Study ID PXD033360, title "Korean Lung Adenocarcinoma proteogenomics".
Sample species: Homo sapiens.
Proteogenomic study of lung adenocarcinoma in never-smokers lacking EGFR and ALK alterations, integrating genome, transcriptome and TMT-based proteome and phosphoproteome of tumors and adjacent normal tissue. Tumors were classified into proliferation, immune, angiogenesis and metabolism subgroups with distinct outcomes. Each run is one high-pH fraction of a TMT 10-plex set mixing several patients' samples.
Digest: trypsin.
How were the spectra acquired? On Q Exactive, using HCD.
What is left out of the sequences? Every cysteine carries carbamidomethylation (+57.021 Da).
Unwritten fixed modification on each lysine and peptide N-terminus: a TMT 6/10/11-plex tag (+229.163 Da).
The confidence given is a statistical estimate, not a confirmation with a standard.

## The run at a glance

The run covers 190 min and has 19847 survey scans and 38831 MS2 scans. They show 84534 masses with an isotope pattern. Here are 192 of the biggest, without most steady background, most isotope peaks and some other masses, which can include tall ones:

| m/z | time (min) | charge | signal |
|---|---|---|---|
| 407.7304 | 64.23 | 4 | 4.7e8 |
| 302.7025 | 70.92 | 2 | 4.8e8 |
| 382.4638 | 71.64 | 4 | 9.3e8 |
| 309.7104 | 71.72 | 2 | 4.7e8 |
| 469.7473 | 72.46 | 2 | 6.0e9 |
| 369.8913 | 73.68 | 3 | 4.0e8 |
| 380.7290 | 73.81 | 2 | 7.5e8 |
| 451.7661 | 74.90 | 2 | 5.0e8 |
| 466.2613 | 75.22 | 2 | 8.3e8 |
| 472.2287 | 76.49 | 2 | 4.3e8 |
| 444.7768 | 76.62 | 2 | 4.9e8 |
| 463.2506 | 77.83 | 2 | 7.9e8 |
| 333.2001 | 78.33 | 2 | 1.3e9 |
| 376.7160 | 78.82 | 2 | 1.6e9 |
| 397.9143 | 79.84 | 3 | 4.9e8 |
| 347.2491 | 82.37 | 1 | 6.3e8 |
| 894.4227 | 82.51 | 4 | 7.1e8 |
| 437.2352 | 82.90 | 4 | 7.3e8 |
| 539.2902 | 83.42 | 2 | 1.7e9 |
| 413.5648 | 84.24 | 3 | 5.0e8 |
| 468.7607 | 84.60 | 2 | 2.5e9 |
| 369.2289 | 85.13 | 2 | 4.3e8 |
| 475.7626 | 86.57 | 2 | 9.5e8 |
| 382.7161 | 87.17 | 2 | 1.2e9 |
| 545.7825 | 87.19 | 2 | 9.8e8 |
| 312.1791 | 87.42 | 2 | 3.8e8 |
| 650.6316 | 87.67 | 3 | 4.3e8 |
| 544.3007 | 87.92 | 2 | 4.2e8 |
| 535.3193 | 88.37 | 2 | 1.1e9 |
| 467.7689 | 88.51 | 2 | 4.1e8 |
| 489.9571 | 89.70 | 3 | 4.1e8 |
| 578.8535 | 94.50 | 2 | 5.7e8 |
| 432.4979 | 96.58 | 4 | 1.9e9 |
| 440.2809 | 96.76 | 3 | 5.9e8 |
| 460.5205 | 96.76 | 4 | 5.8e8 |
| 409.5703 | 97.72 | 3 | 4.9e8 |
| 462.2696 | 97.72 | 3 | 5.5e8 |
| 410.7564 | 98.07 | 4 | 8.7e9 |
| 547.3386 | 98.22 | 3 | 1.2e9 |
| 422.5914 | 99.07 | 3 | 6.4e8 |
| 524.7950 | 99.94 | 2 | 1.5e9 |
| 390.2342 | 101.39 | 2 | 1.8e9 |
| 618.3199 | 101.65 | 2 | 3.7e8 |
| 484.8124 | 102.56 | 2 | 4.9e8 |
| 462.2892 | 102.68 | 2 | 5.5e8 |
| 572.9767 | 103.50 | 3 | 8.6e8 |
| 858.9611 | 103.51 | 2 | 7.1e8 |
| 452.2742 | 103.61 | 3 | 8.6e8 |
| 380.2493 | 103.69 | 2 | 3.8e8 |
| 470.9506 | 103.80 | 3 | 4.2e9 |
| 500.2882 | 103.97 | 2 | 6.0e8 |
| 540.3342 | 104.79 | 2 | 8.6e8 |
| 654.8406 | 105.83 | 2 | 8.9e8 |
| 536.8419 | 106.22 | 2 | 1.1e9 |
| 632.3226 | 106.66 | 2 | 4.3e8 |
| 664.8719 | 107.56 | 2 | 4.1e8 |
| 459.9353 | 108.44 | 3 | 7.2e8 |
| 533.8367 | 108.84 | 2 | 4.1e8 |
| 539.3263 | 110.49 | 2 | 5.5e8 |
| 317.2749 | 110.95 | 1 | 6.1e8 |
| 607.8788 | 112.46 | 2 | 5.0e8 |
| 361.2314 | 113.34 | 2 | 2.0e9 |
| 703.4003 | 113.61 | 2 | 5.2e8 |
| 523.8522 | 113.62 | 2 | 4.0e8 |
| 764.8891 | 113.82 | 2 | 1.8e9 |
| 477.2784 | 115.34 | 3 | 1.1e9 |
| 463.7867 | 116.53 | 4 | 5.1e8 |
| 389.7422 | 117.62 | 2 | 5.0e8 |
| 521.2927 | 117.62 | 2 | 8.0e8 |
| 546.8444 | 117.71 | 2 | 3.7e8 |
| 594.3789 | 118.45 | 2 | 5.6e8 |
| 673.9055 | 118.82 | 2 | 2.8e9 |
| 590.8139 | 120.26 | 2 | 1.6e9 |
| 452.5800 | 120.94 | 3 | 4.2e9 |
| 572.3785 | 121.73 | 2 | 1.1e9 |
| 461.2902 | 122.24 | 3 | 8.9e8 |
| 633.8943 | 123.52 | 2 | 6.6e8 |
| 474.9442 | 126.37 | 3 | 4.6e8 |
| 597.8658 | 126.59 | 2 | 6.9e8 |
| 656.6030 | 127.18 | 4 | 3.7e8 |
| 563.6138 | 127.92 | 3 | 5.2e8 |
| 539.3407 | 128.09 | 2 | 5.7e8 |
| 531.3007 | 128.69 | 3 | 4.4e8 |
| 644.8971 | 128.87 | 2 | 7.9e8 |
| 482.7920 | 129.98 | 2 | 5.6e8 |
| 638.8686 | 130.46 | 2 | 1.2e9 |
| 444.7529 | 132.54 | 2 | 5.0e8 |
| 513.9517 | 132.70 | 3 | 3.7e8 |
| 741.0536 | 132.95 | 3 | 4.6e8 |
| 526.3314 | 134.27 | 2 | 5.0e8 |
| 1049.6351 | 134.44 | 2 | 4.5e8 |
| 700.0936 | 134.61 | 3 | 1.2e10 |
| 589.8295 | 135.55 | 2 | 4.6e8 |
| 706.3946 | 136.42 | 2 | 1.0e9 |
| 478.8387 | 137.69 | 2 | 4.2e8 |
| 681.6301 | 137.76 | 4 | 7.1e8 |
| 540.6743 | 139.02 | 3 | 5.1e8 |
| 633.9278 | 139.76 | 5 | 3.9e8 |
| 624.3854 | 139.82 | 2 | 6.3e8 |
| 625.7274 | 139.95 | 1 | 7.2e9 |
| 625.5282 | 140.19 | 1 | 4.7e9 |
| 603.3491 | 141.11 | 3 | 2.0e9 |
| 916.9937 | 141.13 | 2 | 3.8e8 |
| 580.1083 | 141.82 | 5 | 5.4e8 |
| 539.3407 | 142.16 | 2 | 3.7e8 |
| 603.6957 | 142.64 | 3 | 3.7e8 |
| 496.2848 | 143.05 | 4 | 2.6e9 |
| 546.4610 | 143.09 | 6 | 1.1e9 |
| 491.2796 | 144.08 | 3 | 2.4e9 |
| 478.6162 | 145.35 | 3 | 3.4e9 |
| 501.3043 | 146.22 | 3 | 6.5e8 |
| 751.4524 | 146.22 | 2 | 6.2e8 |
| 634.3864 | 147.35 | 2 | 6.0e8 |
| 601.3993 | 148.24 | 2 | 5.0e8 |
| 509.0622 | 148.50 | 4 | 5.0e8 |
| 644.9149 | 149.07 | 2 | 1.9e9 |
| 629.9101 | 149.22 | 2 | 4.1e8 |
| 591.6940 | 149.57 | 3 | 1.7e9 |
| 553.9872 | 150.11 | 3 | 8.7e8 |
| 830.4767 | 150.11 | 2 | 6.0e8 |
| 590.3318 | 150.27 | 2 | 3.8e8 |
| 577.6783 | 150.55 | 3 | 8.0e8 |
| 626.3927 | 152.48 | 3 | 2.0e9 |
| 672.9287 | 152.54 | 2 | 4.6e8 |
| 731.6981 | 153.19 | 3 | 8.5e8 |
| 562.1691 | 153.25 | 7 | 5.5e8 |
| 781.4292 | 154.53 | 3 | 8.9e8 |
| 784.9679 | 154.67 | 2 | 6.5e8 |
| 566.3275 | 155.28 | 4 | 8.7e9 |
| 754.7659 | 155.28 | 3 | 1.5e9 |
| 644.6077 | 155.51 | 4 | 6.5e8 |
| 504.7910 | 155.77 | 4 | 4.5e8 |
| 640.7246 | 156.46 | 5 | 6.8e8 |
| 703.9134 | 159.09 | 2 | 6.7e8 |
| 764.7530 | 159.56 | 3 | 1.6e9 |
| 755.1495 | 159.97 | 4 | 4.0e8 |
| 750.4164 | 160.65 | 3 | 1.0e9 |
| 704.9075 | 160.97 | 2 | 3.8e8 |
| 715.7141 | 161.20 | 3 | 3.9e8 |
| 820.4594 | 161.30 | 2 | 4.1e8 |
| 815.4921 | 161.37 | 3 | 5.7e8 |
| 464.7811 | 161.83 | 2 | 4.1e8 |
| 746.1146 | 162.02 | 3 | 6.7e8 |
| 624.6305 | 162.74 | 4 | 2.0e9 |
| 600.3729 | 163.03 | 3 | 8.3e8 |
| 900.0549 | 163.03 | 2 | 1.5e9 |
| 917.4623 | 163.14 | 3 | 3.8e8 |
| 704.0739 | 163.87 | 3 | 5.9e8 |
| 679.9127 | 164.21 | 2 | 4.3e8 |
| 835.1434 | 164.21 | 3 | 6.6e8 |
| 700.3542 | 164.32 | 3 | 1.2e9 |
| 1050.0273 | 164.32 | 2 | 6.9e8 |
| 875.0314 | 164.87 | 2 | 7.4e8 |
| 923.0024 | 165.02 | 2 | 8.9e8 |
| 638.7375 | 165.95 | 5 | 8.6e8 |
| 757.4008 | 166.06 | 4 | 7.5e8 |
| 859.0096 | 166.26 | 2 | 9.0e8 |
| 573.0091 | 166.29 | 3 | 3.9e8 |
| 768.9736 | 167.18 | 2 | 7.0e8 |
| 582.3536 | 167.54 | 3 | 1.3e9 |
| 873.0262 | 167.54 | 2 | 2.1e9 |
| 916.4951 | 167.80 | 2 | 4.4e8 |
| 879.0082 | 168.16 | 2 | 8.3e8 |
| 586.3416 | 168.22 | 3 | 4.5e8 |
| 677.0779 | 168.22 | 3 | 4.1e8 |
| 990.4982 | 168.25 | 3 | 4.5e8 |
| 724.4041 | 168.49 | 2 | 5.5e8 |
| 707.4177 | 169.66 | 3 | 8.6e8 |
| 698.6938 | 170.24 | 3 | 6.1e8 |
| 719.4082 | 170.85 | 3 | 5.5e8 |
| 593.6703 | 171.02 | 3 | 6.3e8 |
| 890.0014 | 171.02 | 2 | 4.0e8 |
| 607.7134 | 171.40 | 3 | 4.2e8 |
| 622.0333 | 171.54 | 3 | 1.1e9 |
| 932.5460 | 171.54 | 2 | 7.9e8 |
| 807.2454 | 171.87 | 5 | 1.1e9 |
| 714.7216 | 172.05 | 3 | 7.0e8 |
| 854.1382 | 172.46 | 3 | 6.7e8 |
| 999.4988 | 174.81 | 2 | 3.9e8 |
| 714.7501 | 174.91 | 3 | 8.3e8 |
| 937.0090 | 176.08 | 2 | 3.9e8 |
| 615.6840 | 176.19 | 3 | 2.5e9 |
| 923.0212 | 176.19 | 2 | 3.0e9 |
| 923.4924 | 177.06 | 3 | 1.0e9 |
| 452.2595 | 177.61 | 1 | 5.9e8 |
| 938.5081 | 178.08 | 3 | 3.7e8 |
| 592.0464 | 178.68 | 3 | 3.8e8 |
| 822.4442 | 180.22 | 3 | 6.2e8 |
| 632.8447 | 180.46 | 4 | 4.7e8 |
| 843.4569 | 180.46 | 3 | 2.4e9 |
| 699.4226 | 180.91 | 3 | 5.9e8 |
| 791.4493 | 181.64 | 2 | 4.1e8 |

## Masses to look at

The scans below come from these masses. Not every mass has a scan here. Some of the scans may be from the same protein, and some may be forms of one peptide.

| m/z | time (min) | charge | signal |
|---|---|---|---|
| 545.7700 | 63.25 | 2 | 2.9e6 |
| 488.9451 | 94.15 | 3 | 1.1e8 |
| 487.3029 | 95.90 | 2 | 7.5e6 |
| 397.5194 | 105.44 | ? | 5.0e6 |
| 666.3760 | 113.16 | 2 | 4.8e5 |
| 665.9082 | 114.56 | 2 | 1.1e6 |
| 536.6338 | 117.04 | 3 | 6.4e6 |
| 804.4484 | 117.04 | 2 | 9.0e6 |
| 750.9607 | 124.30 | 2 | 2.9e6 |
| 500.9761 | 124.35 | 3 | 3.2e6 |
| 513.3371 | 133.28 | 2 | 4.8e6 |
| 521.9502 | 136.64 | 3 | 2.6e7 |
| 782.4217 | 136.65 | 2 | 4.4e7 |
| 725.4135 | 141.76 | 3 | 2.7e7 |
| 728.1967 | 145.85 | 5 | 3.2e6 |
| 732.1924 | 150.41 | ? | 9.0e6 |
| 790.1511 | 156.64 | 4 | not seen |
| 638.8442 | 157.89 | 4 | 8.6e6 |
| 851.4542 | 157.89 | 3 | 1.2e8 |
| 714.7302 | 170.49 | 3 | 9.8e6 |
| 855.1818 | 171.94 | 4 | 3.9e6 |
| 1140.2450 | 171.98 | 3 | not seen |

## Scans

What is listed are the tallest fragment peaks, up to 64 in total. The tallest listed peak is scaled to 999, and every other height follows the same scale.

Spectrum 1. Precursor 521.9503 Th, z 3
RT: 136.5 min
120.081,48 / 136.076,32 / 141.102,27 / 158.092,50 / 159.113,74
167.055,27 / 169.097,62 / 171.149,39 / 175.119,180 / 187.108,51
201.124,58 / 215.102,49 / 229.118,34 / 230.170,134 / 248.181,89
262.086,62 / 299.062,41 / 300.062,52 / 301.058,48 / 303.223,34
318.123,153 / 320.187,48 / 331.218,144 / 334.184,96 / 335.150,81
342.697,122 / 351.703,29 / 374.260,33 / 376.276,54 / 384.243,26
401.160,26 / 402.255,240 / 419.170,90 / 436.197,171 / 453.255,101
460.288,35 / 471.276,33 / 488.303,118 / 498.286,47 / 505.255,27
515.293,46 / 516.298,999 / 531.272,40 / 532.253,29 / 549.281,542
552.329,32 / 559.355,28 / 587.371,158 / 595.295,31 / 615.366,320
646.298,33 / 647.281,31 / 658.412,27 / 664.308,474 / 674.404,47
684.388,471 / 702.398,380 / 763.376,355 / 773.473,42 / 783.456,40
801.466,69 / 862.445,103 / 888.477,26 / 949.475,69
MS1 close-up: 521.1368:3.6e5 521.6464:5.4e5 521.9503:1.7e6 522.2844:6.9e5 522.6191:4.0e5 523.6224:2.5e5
Annotated peaks: y1-NH3 at 158.09, VS-CO internal at 159.11, VS-H2O internal at 169.10, y1 at 175.12, VS internal at 187.11, DL-CO internal at 201.12, VD internal at 215.10, DL internal at 229.12, cleaved tag at 230.17, TC internal at 262.09, a1 at 303.22, y2-NH3 at 318.12, b1 at 331.22, y2 at 335.15, a2 at 374.26, b2-H2O at 384.24, b2 at 402.26, y3-NH3 at 419.17, y3 at 436.20, a3 at 488.30, b3-H2O at 498.29, b3 at 516.30, y4-H2O at 531.27, y4-NH3 at 532.25, y4 at 549.28, a4 at 587.37, b4 at 615.37, y5-H2O at 646.30, y5-NH3 at 647.28, y5 at 664.31, a5 at 674.40, b5-H2O at 684.39, b5 at 702.40, y6 at 763.38, a6 at 773.47, b6-H2O at 783.46, b6 at 801.47, y7 at 862.45, y8 at 949.48
Best candidate: TANVSVVDLTCR
Assignment confidence: confident

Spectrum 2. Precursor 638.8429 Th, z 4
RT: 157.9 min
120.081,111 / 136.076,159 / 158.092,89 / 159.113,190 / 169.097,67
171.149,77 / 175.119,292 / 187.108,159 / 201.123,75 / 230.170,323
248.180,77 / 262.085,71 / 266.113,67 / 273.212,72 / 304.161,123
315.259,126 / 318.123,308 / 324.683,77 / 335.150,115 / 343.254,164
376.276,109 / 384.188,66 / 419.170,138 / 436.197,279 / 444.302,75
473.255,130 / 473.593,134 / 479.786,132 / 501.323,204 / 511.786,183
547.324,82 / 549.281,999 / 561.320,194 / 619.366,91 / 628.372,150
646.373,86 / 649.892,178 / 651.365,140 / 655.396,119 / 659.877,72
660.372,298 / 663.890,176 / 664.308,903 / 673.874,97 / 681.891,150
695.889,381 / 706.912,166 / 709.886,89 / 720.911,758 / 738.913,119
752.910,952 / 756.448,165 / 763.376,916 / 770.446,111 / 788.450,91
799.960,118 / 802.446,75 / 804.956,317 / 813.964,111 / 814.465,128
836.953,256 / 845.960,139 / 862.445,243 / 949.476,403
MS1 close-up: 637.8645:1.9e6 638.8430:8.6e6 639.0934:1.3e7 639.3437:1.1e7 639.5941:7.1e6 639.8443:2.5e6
Compared with scan 1, the neutral mass is about 988.51 Da heavier. The peaks in common include that scan's y1, y2, y3, y4, y5, y6, y7 and y8.
Annotated peaks: immonium F at 120.08, y1-NH3 at 158.09, VS-CO internal at 159.11, VS-H2O internal at 169.10, y1 at 175.12, VS internal at 187.11, cleaved tag at 230.17, TC internal at 262.09, a1 at 315.26, y2-NH3 at 318.12, y2 at 335.15, b1 at 343.25, PTAN internal at 384.19, y3-NH3 at 419.17, y3 at 436.20, b2 at 444.30, b3 at 501.32, b7²⁺ at 511.79, y4 at 549.28, b8²⁺ at 561.32, b10-H2O²⁺ at 651.37, b5-CH4SO at 655.40, b10²⁺ at 660.37, y5 at 664.31, b11²⁺ at 695.89, b12²⁺ at 752.91, y6 at 763.38, b13²⁺ at 802.45, b14-H2O²⁺ at 836.95, b14²⁺ at 845.96, y7 at 862.45, y8 at 949.48
Best candidate: LTGM[Oxidation]AFRVPTANVSVVDLTCR
Assignment confidence: confident

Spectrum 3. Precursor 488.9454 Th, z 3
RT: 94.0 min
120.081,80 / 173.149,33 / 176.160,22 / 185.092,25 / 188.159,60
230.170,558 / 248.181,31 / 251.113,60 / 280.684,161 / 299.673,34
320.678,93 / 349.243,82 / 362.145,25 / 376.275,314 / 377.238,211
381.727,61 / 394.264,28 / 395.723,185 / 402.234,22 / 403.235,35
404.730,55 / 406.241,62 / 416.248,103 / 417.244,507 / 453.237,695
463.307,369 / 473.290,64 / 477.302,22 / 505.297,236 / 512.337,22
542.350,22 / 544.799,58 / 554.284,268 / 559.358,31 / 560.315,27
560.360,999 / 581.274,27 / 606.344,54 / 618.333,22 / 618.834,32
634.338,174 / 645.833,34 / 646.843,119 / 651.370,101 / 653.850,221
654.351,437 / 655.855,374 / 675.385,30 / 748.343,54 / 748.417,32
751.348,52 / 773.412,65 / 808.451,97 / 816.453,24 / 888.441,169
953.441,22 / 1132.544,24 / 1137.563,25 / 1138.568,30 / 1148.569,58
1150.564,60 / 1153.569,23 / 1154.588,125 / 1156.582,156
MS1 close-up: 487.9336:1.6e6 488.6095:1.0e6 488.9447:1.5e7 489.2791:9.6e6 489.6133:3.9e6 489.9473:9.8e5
Annotated peaks: immonium F at 120.08, PS internal at 185.09, cleaved tag at 230.17, y3²⁺ at 280.68, a1 at 349.24, y1 at 376.28, b1 at 377.24, b4²⁺ at 395.72, y5²⁺ at 416.25, b5²⁺ at 453.24, y2 at 463.31, a2 at 477.30, b2 at 505.30, y3-H2O at 542.35, y7²⁺ at 544.80, y3 at 560.36, a3 at 606.34, b3 at 634.34, y4 at 675.39, b4-NH3 at 773.41, b5-NH3 at 888.44
Best candidate: FQERDPSK
Assignment confidence: confident

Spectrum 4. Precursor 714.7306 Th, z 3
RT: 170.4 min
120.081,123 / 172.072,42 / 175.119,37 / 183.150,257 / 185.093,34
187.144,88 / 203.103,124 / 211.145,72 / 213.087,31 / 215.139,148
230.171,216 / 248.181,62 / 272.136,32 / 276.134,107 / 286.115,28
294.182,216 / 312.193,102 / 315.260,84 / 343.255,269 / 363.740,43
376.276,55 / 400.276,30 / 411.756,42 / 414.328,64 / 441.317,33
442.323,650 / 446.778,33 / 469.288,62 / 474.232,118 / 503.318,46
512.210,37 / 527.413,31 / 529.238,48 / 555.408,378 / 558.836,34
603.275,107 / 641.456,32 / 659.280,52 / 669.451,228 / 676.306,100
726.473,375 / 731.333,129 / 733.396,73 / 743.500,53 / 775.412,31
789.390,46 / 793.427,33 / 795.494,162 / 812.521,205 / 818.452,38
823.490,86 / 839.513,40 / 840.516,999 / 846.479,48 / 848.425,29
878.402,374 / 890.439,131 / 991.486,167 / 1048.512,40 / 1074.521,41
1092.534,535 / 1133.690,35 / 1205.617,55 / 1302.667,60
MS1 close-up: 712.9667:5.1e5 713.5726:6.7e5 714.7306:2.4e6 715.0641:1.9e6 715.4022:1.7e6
Annotated peaks: immonium F at 120.08, NG internal at 172.07, PI-CO internal at 183.15, y2-H2O at 185.09, IT-CO internal at 187.14, y2 at 203.10, PI internal at 211.15, DP internal at 213.09, IT internal at 215.14, cleaved tag at 230.17, RD internal at 272.14, FQ internal at 276.13, NGN internal at 286.12, PIT-H2O internal at 294.18, PIT internal at 312.19, a1 at 315.26, b1 at 343.26, a2 at 414.33, b2 at 442.32, y4 at 474.23, a3 at 527.41, QERD internal at 529.24, b3 at 555.41, y5 at 603.28, a4 at 641.46, b4 at 669.45, b5 at 726.47, y6 at 731.33, a6 at 812.52, b6-NH3 at 823.49, b6 at 840.52, y7 at 878.40, y8 at 991.49, y9-H2O at 1074.52, y9 at 1092.53, b9-H2O at 1133.69, y10 at 1205.62, y11 at 1302.67
Best candidate: LVINGNPITIFQERDPS
Assignment confidence: confident

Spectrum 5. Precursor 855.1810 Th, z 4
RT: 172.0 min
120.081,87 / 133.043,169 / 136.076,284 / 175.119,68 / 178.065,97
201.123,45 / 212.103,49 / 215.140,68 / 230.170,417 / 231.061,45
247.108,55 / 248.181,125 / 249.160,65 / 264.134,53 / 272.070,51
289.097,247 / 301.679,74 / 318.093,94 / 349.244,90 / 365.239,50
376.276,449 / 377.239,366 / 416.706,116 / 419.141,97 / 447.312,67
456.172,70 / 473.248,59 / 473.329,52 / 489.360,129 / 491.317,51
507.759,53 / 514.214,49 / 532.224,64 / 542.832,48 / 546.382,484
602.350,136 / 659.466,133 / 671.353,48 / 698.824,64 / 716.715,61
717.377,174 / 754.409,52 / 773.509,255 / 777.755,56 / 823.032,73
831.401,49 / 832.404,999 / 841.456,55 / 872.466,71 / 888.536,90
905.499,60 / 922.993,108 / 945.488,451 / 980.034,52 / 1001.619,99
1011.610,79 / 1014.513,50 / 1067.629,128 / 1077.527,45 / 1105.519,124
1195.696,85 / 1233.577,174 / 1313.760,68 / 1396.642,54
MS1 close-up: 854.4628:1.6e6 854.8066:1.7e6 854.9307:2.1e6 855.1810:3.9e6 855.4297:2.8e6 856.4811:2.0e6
Annotated peaks: immonium F at 120.08, immonium C(cam) at 133.04, immonium Y at 136.08, IT internal at 215.14, cleaved tag at 230.17, DD internal at 231.06, CQ internal at 289.10, SDD internal at 318.09, a1 at 349.24, y1 at 376.28, b1 at 377.24, TSDD internal at 419.14, PQDD internal at 456.17, y2 at 489.36, y3 at 546.38, b3 at 602.35, y4 at 659.47, b4 at 717.38, y5 at 773.51, b5 at 832.40, y6 at 888.54, b6 at 945.49, y7 at 1001.62, a7 at 1077.53, b7 at 1105.52, b8 at 1233.58, y10-CH4SO at 1313.76, b9 at 1396.64
Best candidate: FPQDDLCQYITSDDLTQM[Oxidation]LDNLGLK
Assignment confidence: confident

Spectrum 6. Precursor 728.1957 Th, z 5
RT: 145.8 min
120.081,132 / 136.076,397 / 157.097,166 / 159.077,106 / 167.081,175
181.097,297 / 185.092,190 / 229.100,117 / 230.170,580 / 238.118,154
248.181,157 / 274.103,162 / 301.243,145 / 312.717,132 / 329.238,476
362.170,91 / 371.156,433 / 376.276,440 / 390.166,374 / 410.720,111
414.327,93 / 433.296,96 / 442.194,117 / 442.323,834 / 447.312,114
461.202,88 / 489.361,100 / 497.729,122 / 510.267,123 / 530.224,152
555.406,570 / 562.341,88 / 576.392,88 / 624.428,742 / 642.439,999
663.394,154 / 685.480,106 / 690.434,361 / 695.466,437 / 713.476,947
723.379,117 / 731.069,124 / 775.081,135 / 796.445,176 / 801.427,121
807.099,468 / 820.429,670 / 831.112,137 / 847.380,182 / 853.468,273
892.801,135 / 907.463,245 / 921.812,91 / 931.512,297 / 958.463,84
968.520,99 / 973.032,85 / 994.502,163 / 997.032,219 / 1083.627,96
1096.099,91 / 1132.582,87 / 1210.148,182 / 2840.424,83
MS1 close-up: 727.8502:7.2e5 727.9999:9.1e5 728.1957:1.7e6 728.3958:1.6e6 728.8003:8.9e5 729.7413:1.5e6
Annotated peaks: immonium F at 120.08, immonium Y at 136.08, GV internal at 157.10, SA internal at 159.08, PS-H2O internal at 167.08, PS internal at 185.09, cleaved tag at 230.17, SAD internal at 274.10, a1 at 301.24, b1 at 329.24, PSAD internal at 371.16, y1 at 376.28, a2 at 414.33, PSADA internal at 442.19, b2 at 442.32, y2 at 489.36, b3 at 555.41, y3 at 576.39, b4-H2O at 624.43, b4 at 642.44, y7²⁺ at 663.39, a5 at 685.48, y4 at 690.43, b5-H2O at 695.47, b5 at 713.48, y9²⁺ at 796.45, y10²⁺ at 853.47, y12²⁺ at 931.51, y6 at 968.52, y13²⁺ at 997.03, b9 at 1083.63
Best candidate: VIISAPSADAPM[Oxidation]FVMGVNHEKYDNSLK
Assignment confidence: fairly confident

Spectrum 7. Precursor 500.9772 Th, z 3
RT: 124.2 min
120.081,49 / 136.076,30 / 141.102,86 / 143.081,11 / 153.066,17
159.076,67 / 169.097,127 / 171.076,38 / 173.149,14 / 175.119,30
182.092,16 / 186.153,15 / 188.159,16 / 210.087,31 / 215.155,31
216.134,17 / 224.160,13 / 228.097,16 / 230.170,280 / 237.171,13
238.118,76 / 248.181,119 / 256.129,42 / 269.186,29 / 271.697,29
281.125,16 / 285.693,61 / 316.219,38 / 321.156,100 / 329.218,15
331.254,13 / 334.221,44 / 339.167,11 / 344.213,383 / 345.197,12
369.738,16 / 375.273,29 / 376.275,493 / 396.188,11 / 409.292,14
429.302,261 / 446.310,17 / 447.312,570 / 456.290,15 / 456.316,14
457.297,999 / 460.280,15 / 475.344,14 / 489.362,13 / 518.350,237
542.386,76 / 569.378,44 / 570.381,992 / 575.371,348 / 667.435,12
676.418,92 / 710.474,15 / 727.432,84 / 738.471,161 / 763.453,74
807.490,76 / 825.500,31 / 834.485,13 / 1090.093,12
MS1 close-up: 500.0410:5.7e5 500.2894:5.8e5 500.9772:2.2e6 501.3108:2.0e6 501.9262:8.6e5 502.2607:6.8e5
Annotated peaks: PA-CO internal at 141.10, AA internal at 143.08, AS internal at 159.08, PA internal at 169.10, y2²⁺ at 224.16, cleaved tag at 230.17, PAS-H2O internal at 238.12, PAS internal at 256.13, a1 at 316.22, b1 at 344.21, y1 at 376.28, a2 at 429.30, y2 at 447.31, b2 at 457.30, y3 at 518.35, a3 at 542.39, b3 at 570.38, y4 at 575.37, b4 at 667.44, y5 at 676.42, a5 at 710.47, b5 at 738.47, y6 at 763.45, b6-H2O at 807.49, b6 at 825.50, y7 at 834.49
Best candidate: NIIPASTGAAK
Assignment confidence: confident

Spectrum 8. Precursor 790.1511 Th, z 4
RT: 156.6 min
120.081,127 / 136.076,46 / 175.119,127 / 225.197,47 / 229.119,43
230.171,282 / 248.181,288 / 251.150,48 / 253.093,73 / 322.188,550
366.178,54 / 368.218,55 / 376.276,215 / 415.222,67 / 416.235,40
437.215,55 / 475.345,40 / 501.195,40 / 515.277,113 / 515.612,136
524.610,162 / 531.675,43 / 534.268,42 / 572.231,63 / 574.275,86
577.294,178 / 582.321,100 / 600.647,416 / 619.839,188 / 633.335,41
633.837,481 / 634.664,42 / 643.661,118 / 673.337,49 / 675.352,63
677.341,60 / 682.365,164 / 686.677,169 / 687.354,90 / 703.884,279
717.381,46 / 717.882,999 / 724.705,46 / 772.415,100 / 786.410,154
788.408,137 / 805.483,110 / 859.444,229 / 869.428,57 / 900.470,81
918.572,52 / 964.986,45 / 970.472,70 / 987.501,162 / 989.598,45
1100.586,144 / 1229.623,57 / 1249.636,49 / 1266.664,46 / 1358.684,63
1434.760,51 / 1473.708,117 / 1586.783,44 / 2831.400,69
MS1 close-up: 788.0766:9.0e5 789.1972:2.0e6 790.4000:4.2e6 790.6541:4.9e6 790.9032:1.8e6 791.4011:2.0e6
Annotated peaks: immonium F at 120.08, y1 at 175.12, LD internal at 229.12, cleaved tag at 230.17, HL internal at 251.15, HD internal at 253.09, y2 at 322.19, HLD internal at 366.18, b6²⁺ at 415.22, b2 at 416.24, y3 at 437.22, b14³⁺ at 524.61, PAHLD internal at 534.27, y4 at 574.28, b10²⁺ at 577.29, b16³⁺ at 600.65, b11²⁺ at 633.84, b17³⁺ at 643.66, b5 at 673.34, b12²⁺ at 682.37, b18³⁺ at 686.68, y5 at 687.35, b13²⁺ at 717.88, b14²⁺ at 786.41, y6 at 788.41, y7 at 859.44, b7-NH3 at 869.43, b16²⁺ at 900.47, b17²⁺ at 964.99, y8-NH3 at 970.47, y8 at 987.50, y9 at 1100.59, y10 at 1229.62, b11-NH3 at 1249.64, b11 at 1266.66, y11 at 1358.68, b13 at 1434.76, y12 at 1473.71, y13 at 1586.78
Best candidate: GEAGERGPP[Oxidation]GLPAHLDEELQATLHDFR
Assignment confidence: leaning

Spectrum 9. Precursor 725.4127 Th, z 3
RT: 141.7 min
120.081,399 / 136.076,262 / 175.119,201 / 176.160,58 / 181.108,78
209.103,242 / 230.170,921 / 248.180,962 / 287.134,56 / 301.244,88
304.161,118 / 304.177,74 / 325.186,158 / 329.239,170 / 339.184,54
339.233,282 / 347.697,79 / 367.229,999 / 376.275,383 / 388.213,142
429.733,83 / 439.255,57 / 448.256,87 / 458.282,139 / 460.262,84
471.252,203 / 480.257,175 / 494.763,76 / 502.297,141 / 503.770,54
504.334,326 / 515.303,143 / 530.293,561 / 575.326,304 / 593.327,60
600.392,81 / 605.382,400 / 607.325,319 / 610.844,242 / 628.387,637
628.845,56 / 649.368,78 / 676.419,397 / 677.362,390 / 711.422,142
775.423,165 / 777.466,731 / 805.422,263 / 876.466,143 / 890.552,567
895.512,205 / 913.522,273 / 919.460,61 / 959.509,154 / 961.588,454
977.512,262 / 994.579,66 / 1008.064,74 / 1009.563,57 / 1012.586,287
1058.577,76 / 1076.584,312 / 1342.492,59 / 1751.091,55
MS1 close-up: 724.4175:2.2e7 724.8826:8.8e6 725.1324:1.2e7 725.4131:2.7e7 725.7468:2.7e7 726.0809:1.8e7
Annotated peaks: cleaved tag at 230.17, a1 at 301.24, b1 at 329.24, y1 at 376.28, b2 at 458.28, y2 at 504.33, b3 at 515.30, a4 at 600.39, y3 at 605.38, b9²⁺ at 607.33, b4 at 628.39, y4 at 676.42, b5-CH4SO at 711.42, b5 at 775.42, y5 at 777.47, b6 at 876.47, y6 at 890.55, b7-CH4SO at 913.52, b7-H2O at 959.51, y7 at 961.59, b7 at 977.51, b8-CH4SO at 1012.59, b8-H2O at 1058.58, b8 at 1076.58
Best candidate: VEGLM[Oxidation]TTVHAITATQK
Assignment confidence: confident

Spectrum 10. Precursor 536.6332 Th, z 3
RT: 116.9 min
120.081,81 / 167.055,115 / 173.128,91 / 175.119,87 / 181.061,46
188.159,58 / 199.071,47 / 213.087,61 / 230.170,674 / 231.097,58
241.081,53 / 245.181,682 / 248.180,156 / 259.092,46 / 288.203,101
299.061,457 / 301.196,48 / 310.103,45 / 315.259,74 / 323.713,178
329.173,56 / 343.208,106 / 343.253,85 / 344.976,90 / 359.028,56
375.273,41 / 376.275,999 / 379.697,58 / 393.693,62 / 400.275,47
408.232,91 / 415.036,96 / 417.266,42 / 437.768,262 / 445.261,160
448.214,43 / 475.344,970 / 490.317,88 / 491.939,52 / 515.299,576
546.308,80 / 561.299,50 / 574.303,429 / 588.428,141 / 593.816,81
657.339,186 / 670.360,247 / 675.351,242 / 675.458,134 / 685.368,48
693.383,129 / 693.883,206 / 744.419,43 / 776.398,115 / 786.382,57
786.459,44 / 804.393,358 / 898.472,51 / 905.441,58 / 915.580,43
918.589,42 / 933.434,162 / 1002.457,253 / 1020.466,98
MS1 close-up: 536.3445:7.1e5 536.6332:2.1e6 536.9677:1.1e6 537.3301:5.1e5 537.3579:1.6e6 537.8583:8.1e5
Annotated peaks: TE-H2O internal at 213.09, cleaved tag at 230.17, TE internal at 231.10, EE-H2O internal at 241.08, EE internal at 259.09, y1 at 376.28, a2 at 417.27, b2 at 445.26, y2 at 475.34, a3 at 546.31, b3 at 574.30, y3 at 588.43, b4-H2O at 657.34, b4 at 675.35, y4 at 675.46, a5 at 776.40, b5-H2O at 786.38, b5 at 804.39, a6 at 905.44, b6 at 933.43, b7-H2O at 1002.46, b7 at 1020.47
Best candidate: NTETEESLVK
Assignment confidence: confident

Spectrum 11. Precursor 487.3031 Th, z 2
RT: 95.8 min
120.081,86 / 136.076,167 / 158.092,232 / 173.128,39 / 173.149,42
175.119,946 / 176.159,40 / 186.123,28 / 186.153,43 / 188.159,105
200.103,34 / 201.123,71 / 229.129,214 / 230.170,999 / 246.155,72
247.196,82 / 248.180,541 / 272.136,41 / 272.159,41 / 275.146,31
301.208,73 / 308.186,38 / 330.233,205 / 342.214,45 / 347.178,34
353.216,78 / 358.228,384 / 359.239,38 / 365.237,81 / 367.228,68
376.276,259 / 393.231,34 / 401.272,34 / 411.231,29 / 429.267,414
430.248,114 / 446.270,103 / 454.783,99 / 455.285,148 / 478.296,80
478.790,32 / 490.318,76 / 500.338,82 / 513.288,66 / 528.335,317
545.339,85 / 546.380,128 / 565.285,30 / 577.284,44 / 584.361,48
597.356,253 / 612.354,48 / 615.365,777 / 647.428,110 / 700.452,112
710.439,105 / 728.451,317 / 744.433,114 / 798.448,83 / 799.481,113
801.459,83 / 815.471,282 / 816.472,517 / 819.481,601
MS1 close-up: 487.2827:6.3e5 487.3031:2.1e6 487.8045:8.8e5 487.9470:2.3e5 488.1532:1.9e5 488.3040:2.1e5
Annotated peaks: y1-NH3 at 158.09, SL-CO internal at 173.13, y1 at 175.12, SL internal at 201.12, y2-NH3 at 229.13, cleaved tag at 230.17, y2 at 246.16, SLA internal at 272.16, a1 at 330.23, y3-NH3 at 342.21, b1 at 358.23, y3 at 359.24, a2 at 401.27, b2 at 429.27, y4 at 446.27, parent-H2O²⁺ at 478.30, parent-NH3²⁺ at 478.79, a3 at 500.34, b3 at 528.34, y5 at 545.34, b4-H2O at 597.36, b4 at 615.37, a5 at 700.45, b5-H2O at 710.44, b5 at 728.45, b6 at 799.48
Best candidate: QAVSLAR
Assignment confidence: confident

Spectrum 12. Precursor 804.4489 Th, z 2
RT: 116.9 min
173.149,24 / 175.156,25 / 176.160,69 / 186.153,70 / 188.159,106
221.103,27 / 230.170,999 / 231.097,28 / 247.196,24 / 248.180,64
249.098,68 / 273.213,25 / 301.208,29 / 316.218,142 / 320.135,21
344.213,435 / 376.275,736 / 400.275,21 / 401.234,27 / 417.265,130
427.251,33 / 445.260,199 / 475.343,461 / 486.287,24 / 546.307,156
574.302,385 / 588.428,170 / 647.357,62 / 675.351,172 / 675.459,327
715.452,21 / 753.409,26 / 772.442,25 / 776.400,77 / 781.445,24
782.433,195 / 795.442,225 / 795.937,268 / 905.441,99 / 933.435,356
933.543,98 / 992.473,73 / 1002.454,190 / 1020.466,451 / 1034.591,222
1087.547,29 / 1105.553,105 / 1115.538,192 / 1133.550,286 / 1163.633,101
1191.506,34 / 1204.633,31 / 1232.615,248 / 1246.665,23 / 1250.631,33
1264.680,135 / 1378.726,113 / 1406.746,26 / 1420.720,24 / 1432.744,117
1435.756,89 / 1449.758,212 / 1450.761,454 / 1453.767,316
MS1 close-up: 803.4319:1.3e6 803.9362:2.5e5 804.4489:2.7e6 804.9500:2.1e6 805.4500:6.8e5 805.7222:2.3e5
Same neutral mass as scan 10, at another charge and at about the same time. Shared peaks include scan 10's b3, b4, b6, b7, y1, y2, y3 and y4.
Annotated peaks: cleaved tag at 230.17, TE internal at 231.10, a1 at 316.22, b1 at 344.21, y1 at 376.28, a2 at 417.27, b2-H2O at 427.25, b2 at 445.26, y2 at 475.34, a3 at 546.31, b3 at 574.30, y3 at 588.43, a4 at 647.36, b4 at 675.35, y4 at 675.46, parent-H2O²⁺ at 795.44, parent-NH3²⁺ at 795.94, a6 at 905.44, b6 at 933.44, y6 at 933.54, a7 at 992.47, b7-H2O at 1002.45, b7 at 1020.47, y7 at 1034.59, a8 at 1105.55, b8-H2O at 1115.54, b8 at 1133.55, y8 at 1163.63, b9 at 1232.62, y9-H2O at 1246.67, y9 at 1264.68
Best candidate: NTETEESLVK
Assignment confidence: confident

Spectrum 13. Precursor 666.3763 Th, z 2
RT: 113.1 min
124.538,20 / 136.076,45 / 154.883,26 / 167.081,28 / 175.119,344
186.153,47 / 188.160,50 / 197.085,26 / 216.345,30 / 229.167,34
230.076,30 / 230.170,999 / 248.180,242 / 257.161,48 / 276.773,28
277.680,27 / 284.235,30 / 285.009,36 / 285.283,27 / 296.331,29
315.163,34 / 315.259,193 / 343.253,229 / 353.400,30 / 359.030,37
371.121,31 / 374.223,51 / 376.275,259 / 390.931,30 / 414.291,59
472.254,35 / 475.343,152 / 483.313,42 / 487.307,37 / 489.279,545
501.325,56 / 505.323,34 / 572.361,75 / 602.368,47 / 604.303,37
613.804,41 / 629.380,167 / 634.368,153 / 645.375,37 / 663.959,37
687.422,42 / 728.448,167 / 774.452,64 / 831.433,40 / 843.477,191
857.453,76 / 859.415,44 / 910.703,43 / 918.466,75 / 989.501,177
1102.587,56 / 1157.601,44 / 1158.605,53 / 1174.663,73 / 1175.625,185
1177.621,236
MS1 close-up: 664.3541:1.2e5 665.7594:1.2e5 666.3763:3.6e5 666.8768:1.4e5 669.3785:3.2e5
Annotated peaks: y1 at 175.12, cleaved tag at 230.17, y2-NH3 at 257.16, a1 at 315.26, b1 at 343.25, b2 at 414.29, y4-NH3 at 472.25, b3-H2O at 483.31, y4 at 489.28, b3 at 501.33, b4 at 572.36, y5 at 604.30, b5 at 629.38, b6 at 728.45, y8 at 831.43, b7 at 843.48, y9 at 918.47, y10 at 989.50
Best candidate: LASAGVDTNVR
Assignment confidence: confident

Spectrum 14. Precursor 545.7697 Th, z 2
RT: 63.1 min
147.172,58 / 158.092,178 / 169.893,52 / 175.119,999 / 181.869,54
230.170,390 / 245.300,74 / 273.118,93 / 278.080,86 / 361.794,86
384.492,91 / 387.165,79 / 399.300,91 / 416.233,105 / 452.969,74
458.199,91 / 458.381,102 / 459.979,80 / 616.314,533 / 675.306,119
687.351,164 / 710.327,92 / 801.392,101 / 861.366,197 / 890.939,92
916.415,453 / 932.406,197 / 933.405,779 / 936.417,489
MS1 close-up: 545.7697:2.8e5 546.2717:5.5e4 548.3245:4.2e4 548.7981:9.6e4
Annotated peaks: y1-NH3 at 158.09, y1 at 175.12, cleaved tag at 230.17, y2-NH3 at 273.12, y4-NH3 at 387.17, b2 at 416.23, y5-NH3 at 458.20, b4 at 616.31, y7 at 675.31, b5 at 687.35, b7 at 801.39, b8 at 916.42
Best candidate: GEEAAGGDR
Assignment confidence: leaning

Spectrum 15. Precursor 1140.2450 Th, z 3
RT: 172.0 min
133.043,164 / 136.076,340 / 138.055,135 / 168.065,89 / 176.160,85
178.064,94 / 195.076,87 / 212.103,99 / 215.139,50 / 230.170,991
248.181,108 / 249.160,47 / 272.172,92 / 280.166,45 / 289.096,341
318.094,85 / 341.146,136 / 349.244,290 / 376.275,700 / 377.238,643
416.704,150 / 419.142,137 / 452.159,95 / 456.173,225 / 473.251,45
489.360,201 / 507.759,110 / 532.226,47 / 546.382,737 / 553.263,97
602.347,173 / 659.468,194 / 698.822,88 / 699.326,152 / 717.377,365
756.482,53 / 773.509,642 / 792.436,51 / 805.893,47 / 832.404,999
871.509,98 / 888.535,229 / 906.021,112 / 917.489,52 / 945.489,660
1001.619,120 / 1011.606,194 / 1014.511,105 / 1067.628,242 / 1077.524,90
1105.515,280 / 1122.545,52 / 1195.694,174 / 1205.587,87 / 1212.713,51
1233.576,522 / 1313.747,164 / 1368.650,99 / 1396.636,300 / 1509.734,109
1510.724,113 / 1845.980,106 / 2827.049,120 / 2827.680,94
Annotated peaks: immonium C(cam) at 133.04, immonium Y at 136.08, IT internal at 215.14, cleaved tag at 230.17, CQ internal at 289.10, SDD internal at 318.09, PQD internal at 341.15, a1 at 349.24, y1 at 376.28, b1 at 377.24, TSDD internal at 419.14, CQY internal at 452.16, PQDD internal at 456.17, y2 at 489.36, y3 at 546.38, b3 at 602.35, y4 at 659.47, b4 at 717.38, y5-NH3 at 756.48, y5 at 773.51, b5 at 832.40, y6-NH3 at 871.51, y6 at 888.54, a6 at 917.49, b6 at 945.49, y7 at 1001.62, a7 at 1077.52, b7 at 1105.52, a8 at 1205.59, y9-CH4SO at 1212.71, b8 at 1233.58, a9 at 1368.65, b9 at 1396.64, b10 at 1509.73
Best candidate: FPQDDLCQYITSDDLTQM[Oxidation]LDNLGLK via the M+1 peak
Assignment confidence: fairly confident

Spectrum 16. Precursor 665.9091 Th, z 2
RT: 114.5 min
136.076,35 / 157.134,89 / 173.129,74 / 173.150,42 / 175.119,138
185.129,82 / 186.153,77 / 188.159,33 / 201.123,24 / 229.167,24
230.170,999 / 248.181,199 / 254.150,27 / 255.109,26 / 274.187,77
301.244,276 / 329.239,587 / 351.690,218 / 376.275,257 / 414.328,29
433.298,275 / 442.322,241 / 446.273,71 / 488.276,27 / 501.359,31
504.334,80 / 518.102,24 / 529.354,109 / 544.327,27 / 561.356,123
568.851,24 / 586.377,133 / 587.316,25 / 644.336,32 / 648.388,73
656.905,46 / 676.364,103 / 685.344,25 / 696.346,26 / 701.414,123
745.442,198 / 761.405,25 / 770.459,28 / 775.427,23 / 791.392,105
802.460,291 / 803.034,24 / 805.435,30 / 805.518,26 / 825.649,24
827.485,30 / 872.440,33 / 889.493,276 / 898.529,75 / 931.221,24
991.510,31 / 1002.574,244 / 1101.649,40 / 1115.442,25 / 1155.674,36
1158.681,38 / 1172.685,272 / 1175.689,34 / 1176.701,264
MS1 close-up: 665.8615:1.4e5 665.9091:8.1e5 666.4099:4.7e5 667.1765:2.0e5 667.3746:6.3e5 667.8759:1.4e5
Annotated peaks: LS-CO internal at 173.13, LS internal at 201.12, cleaved tag at 230.17, a1 at 301.24, b1 at 329.24, y1 at 376.28, a2 at 414.33, y2 at 433.30, b2 at 442.32, a3 at 501.36, y3 at 504.33, b3 at 529.35, y4-NH3 at 544.33, y4 at 561.36, b4 at 586.38, y5 at 648.39, parent-H2O²⁺ at 656.91, y6 at 745.44, b6 at 770.46, y7 at 802.46, b7 at 827.49, y8 at 889.49, b8 at 898.53, y9 at 1002.57
Best candidate: VLSGPSGAGK
Assignment confidence: confident

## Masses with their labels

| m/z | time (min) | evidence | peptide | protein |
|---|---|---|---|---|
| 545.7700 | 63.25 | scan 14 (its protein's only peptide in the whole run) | GEEAAGGDR (uncertain) | DNPH1, if the peptide is right (rests on one peptide) |
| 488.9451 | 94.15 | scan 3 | FQERDPSK | GAPDH |
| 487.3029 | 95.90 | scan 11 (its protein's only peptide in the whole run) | QAVSLAR | SUPT6H (rests on one peptide) |
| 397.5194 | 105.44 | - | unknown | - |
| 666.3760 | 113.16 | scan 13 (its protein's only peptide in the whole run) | LASAGVDTNVR | CHAF1B (rests on one peptide) |
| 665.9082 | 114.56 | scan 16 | VLSGPSGAGK | GUK1 |
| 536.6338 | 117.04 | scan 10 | NTETEESLVK | GUK1 |
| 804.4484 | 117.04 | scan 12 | NTETEESLVK | GUK1 |
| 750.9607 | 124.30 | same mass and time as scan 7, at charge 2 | NIIPASTGAAK | GAPDH (or a close relative) |
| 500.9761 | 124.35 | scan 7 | NIIPASTGAAK | GAPDH (or a close relative) |
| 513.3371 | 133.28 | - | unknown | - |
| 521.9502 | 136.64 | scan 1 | TANVSVVDLTCR | GAPDH |
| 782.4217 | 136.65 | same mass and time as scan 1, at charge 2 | TANVSVVDLTCR | GAPDH |
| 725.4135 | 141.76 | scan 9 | VEGLM[Oxidation]TTVHAITATQK | GAPDH |
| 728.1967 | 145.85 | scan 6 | VIISAPSADAPM[Oxidation]FVMGVNHEKYDNSLK | GAPDH |
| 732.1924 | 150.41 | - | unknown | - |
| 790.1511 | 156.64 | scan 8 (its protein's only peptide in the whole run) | GEAGERGPP[Oxidation]GLPAHLDEELQATLHDFR (uncertain) | SFTPA2, if the peptide is right (rests on one peptide) |
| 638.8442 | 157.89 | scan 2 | LTGM[Oxidation]AFRVPTANVSVVDLTCR | GAPDH |
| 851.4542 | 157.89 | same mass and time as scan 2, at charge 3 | LTGM[Oxidation]AFRVPTANVSVVDLTCR | GAPDH |
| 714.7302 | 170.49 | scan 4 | LVINGNPITIFQERDPS | GAPDH |
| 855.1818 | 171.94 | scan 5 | FPQDDLCQYITSDDLTQM[Oxidation]LDNLGLK | HNMT |
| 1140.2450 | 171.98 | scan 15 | FPQDDLCQYITSDDLTQM[Oxidation]LDNLGLK via the M+1 peak | HNMT |

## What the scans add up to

- Scans 1, 2, 3, 4, 6, 7 and 9: 7 peptides of Glyceraldehyde-3-phosphate dehydrogenase (GAPDH, P04406). These scans cover residues 67-84, 119-145, 171-186, 205-215 and 228-248 of its 335 residues. 1 of the peptides could also come from a close relative.
- Scans 10, 12 and 16: 2 peptides of Guanylate kinase (GUK1, Q16774). These scans cover residues 8-17 and 138-147 of its 197 residues.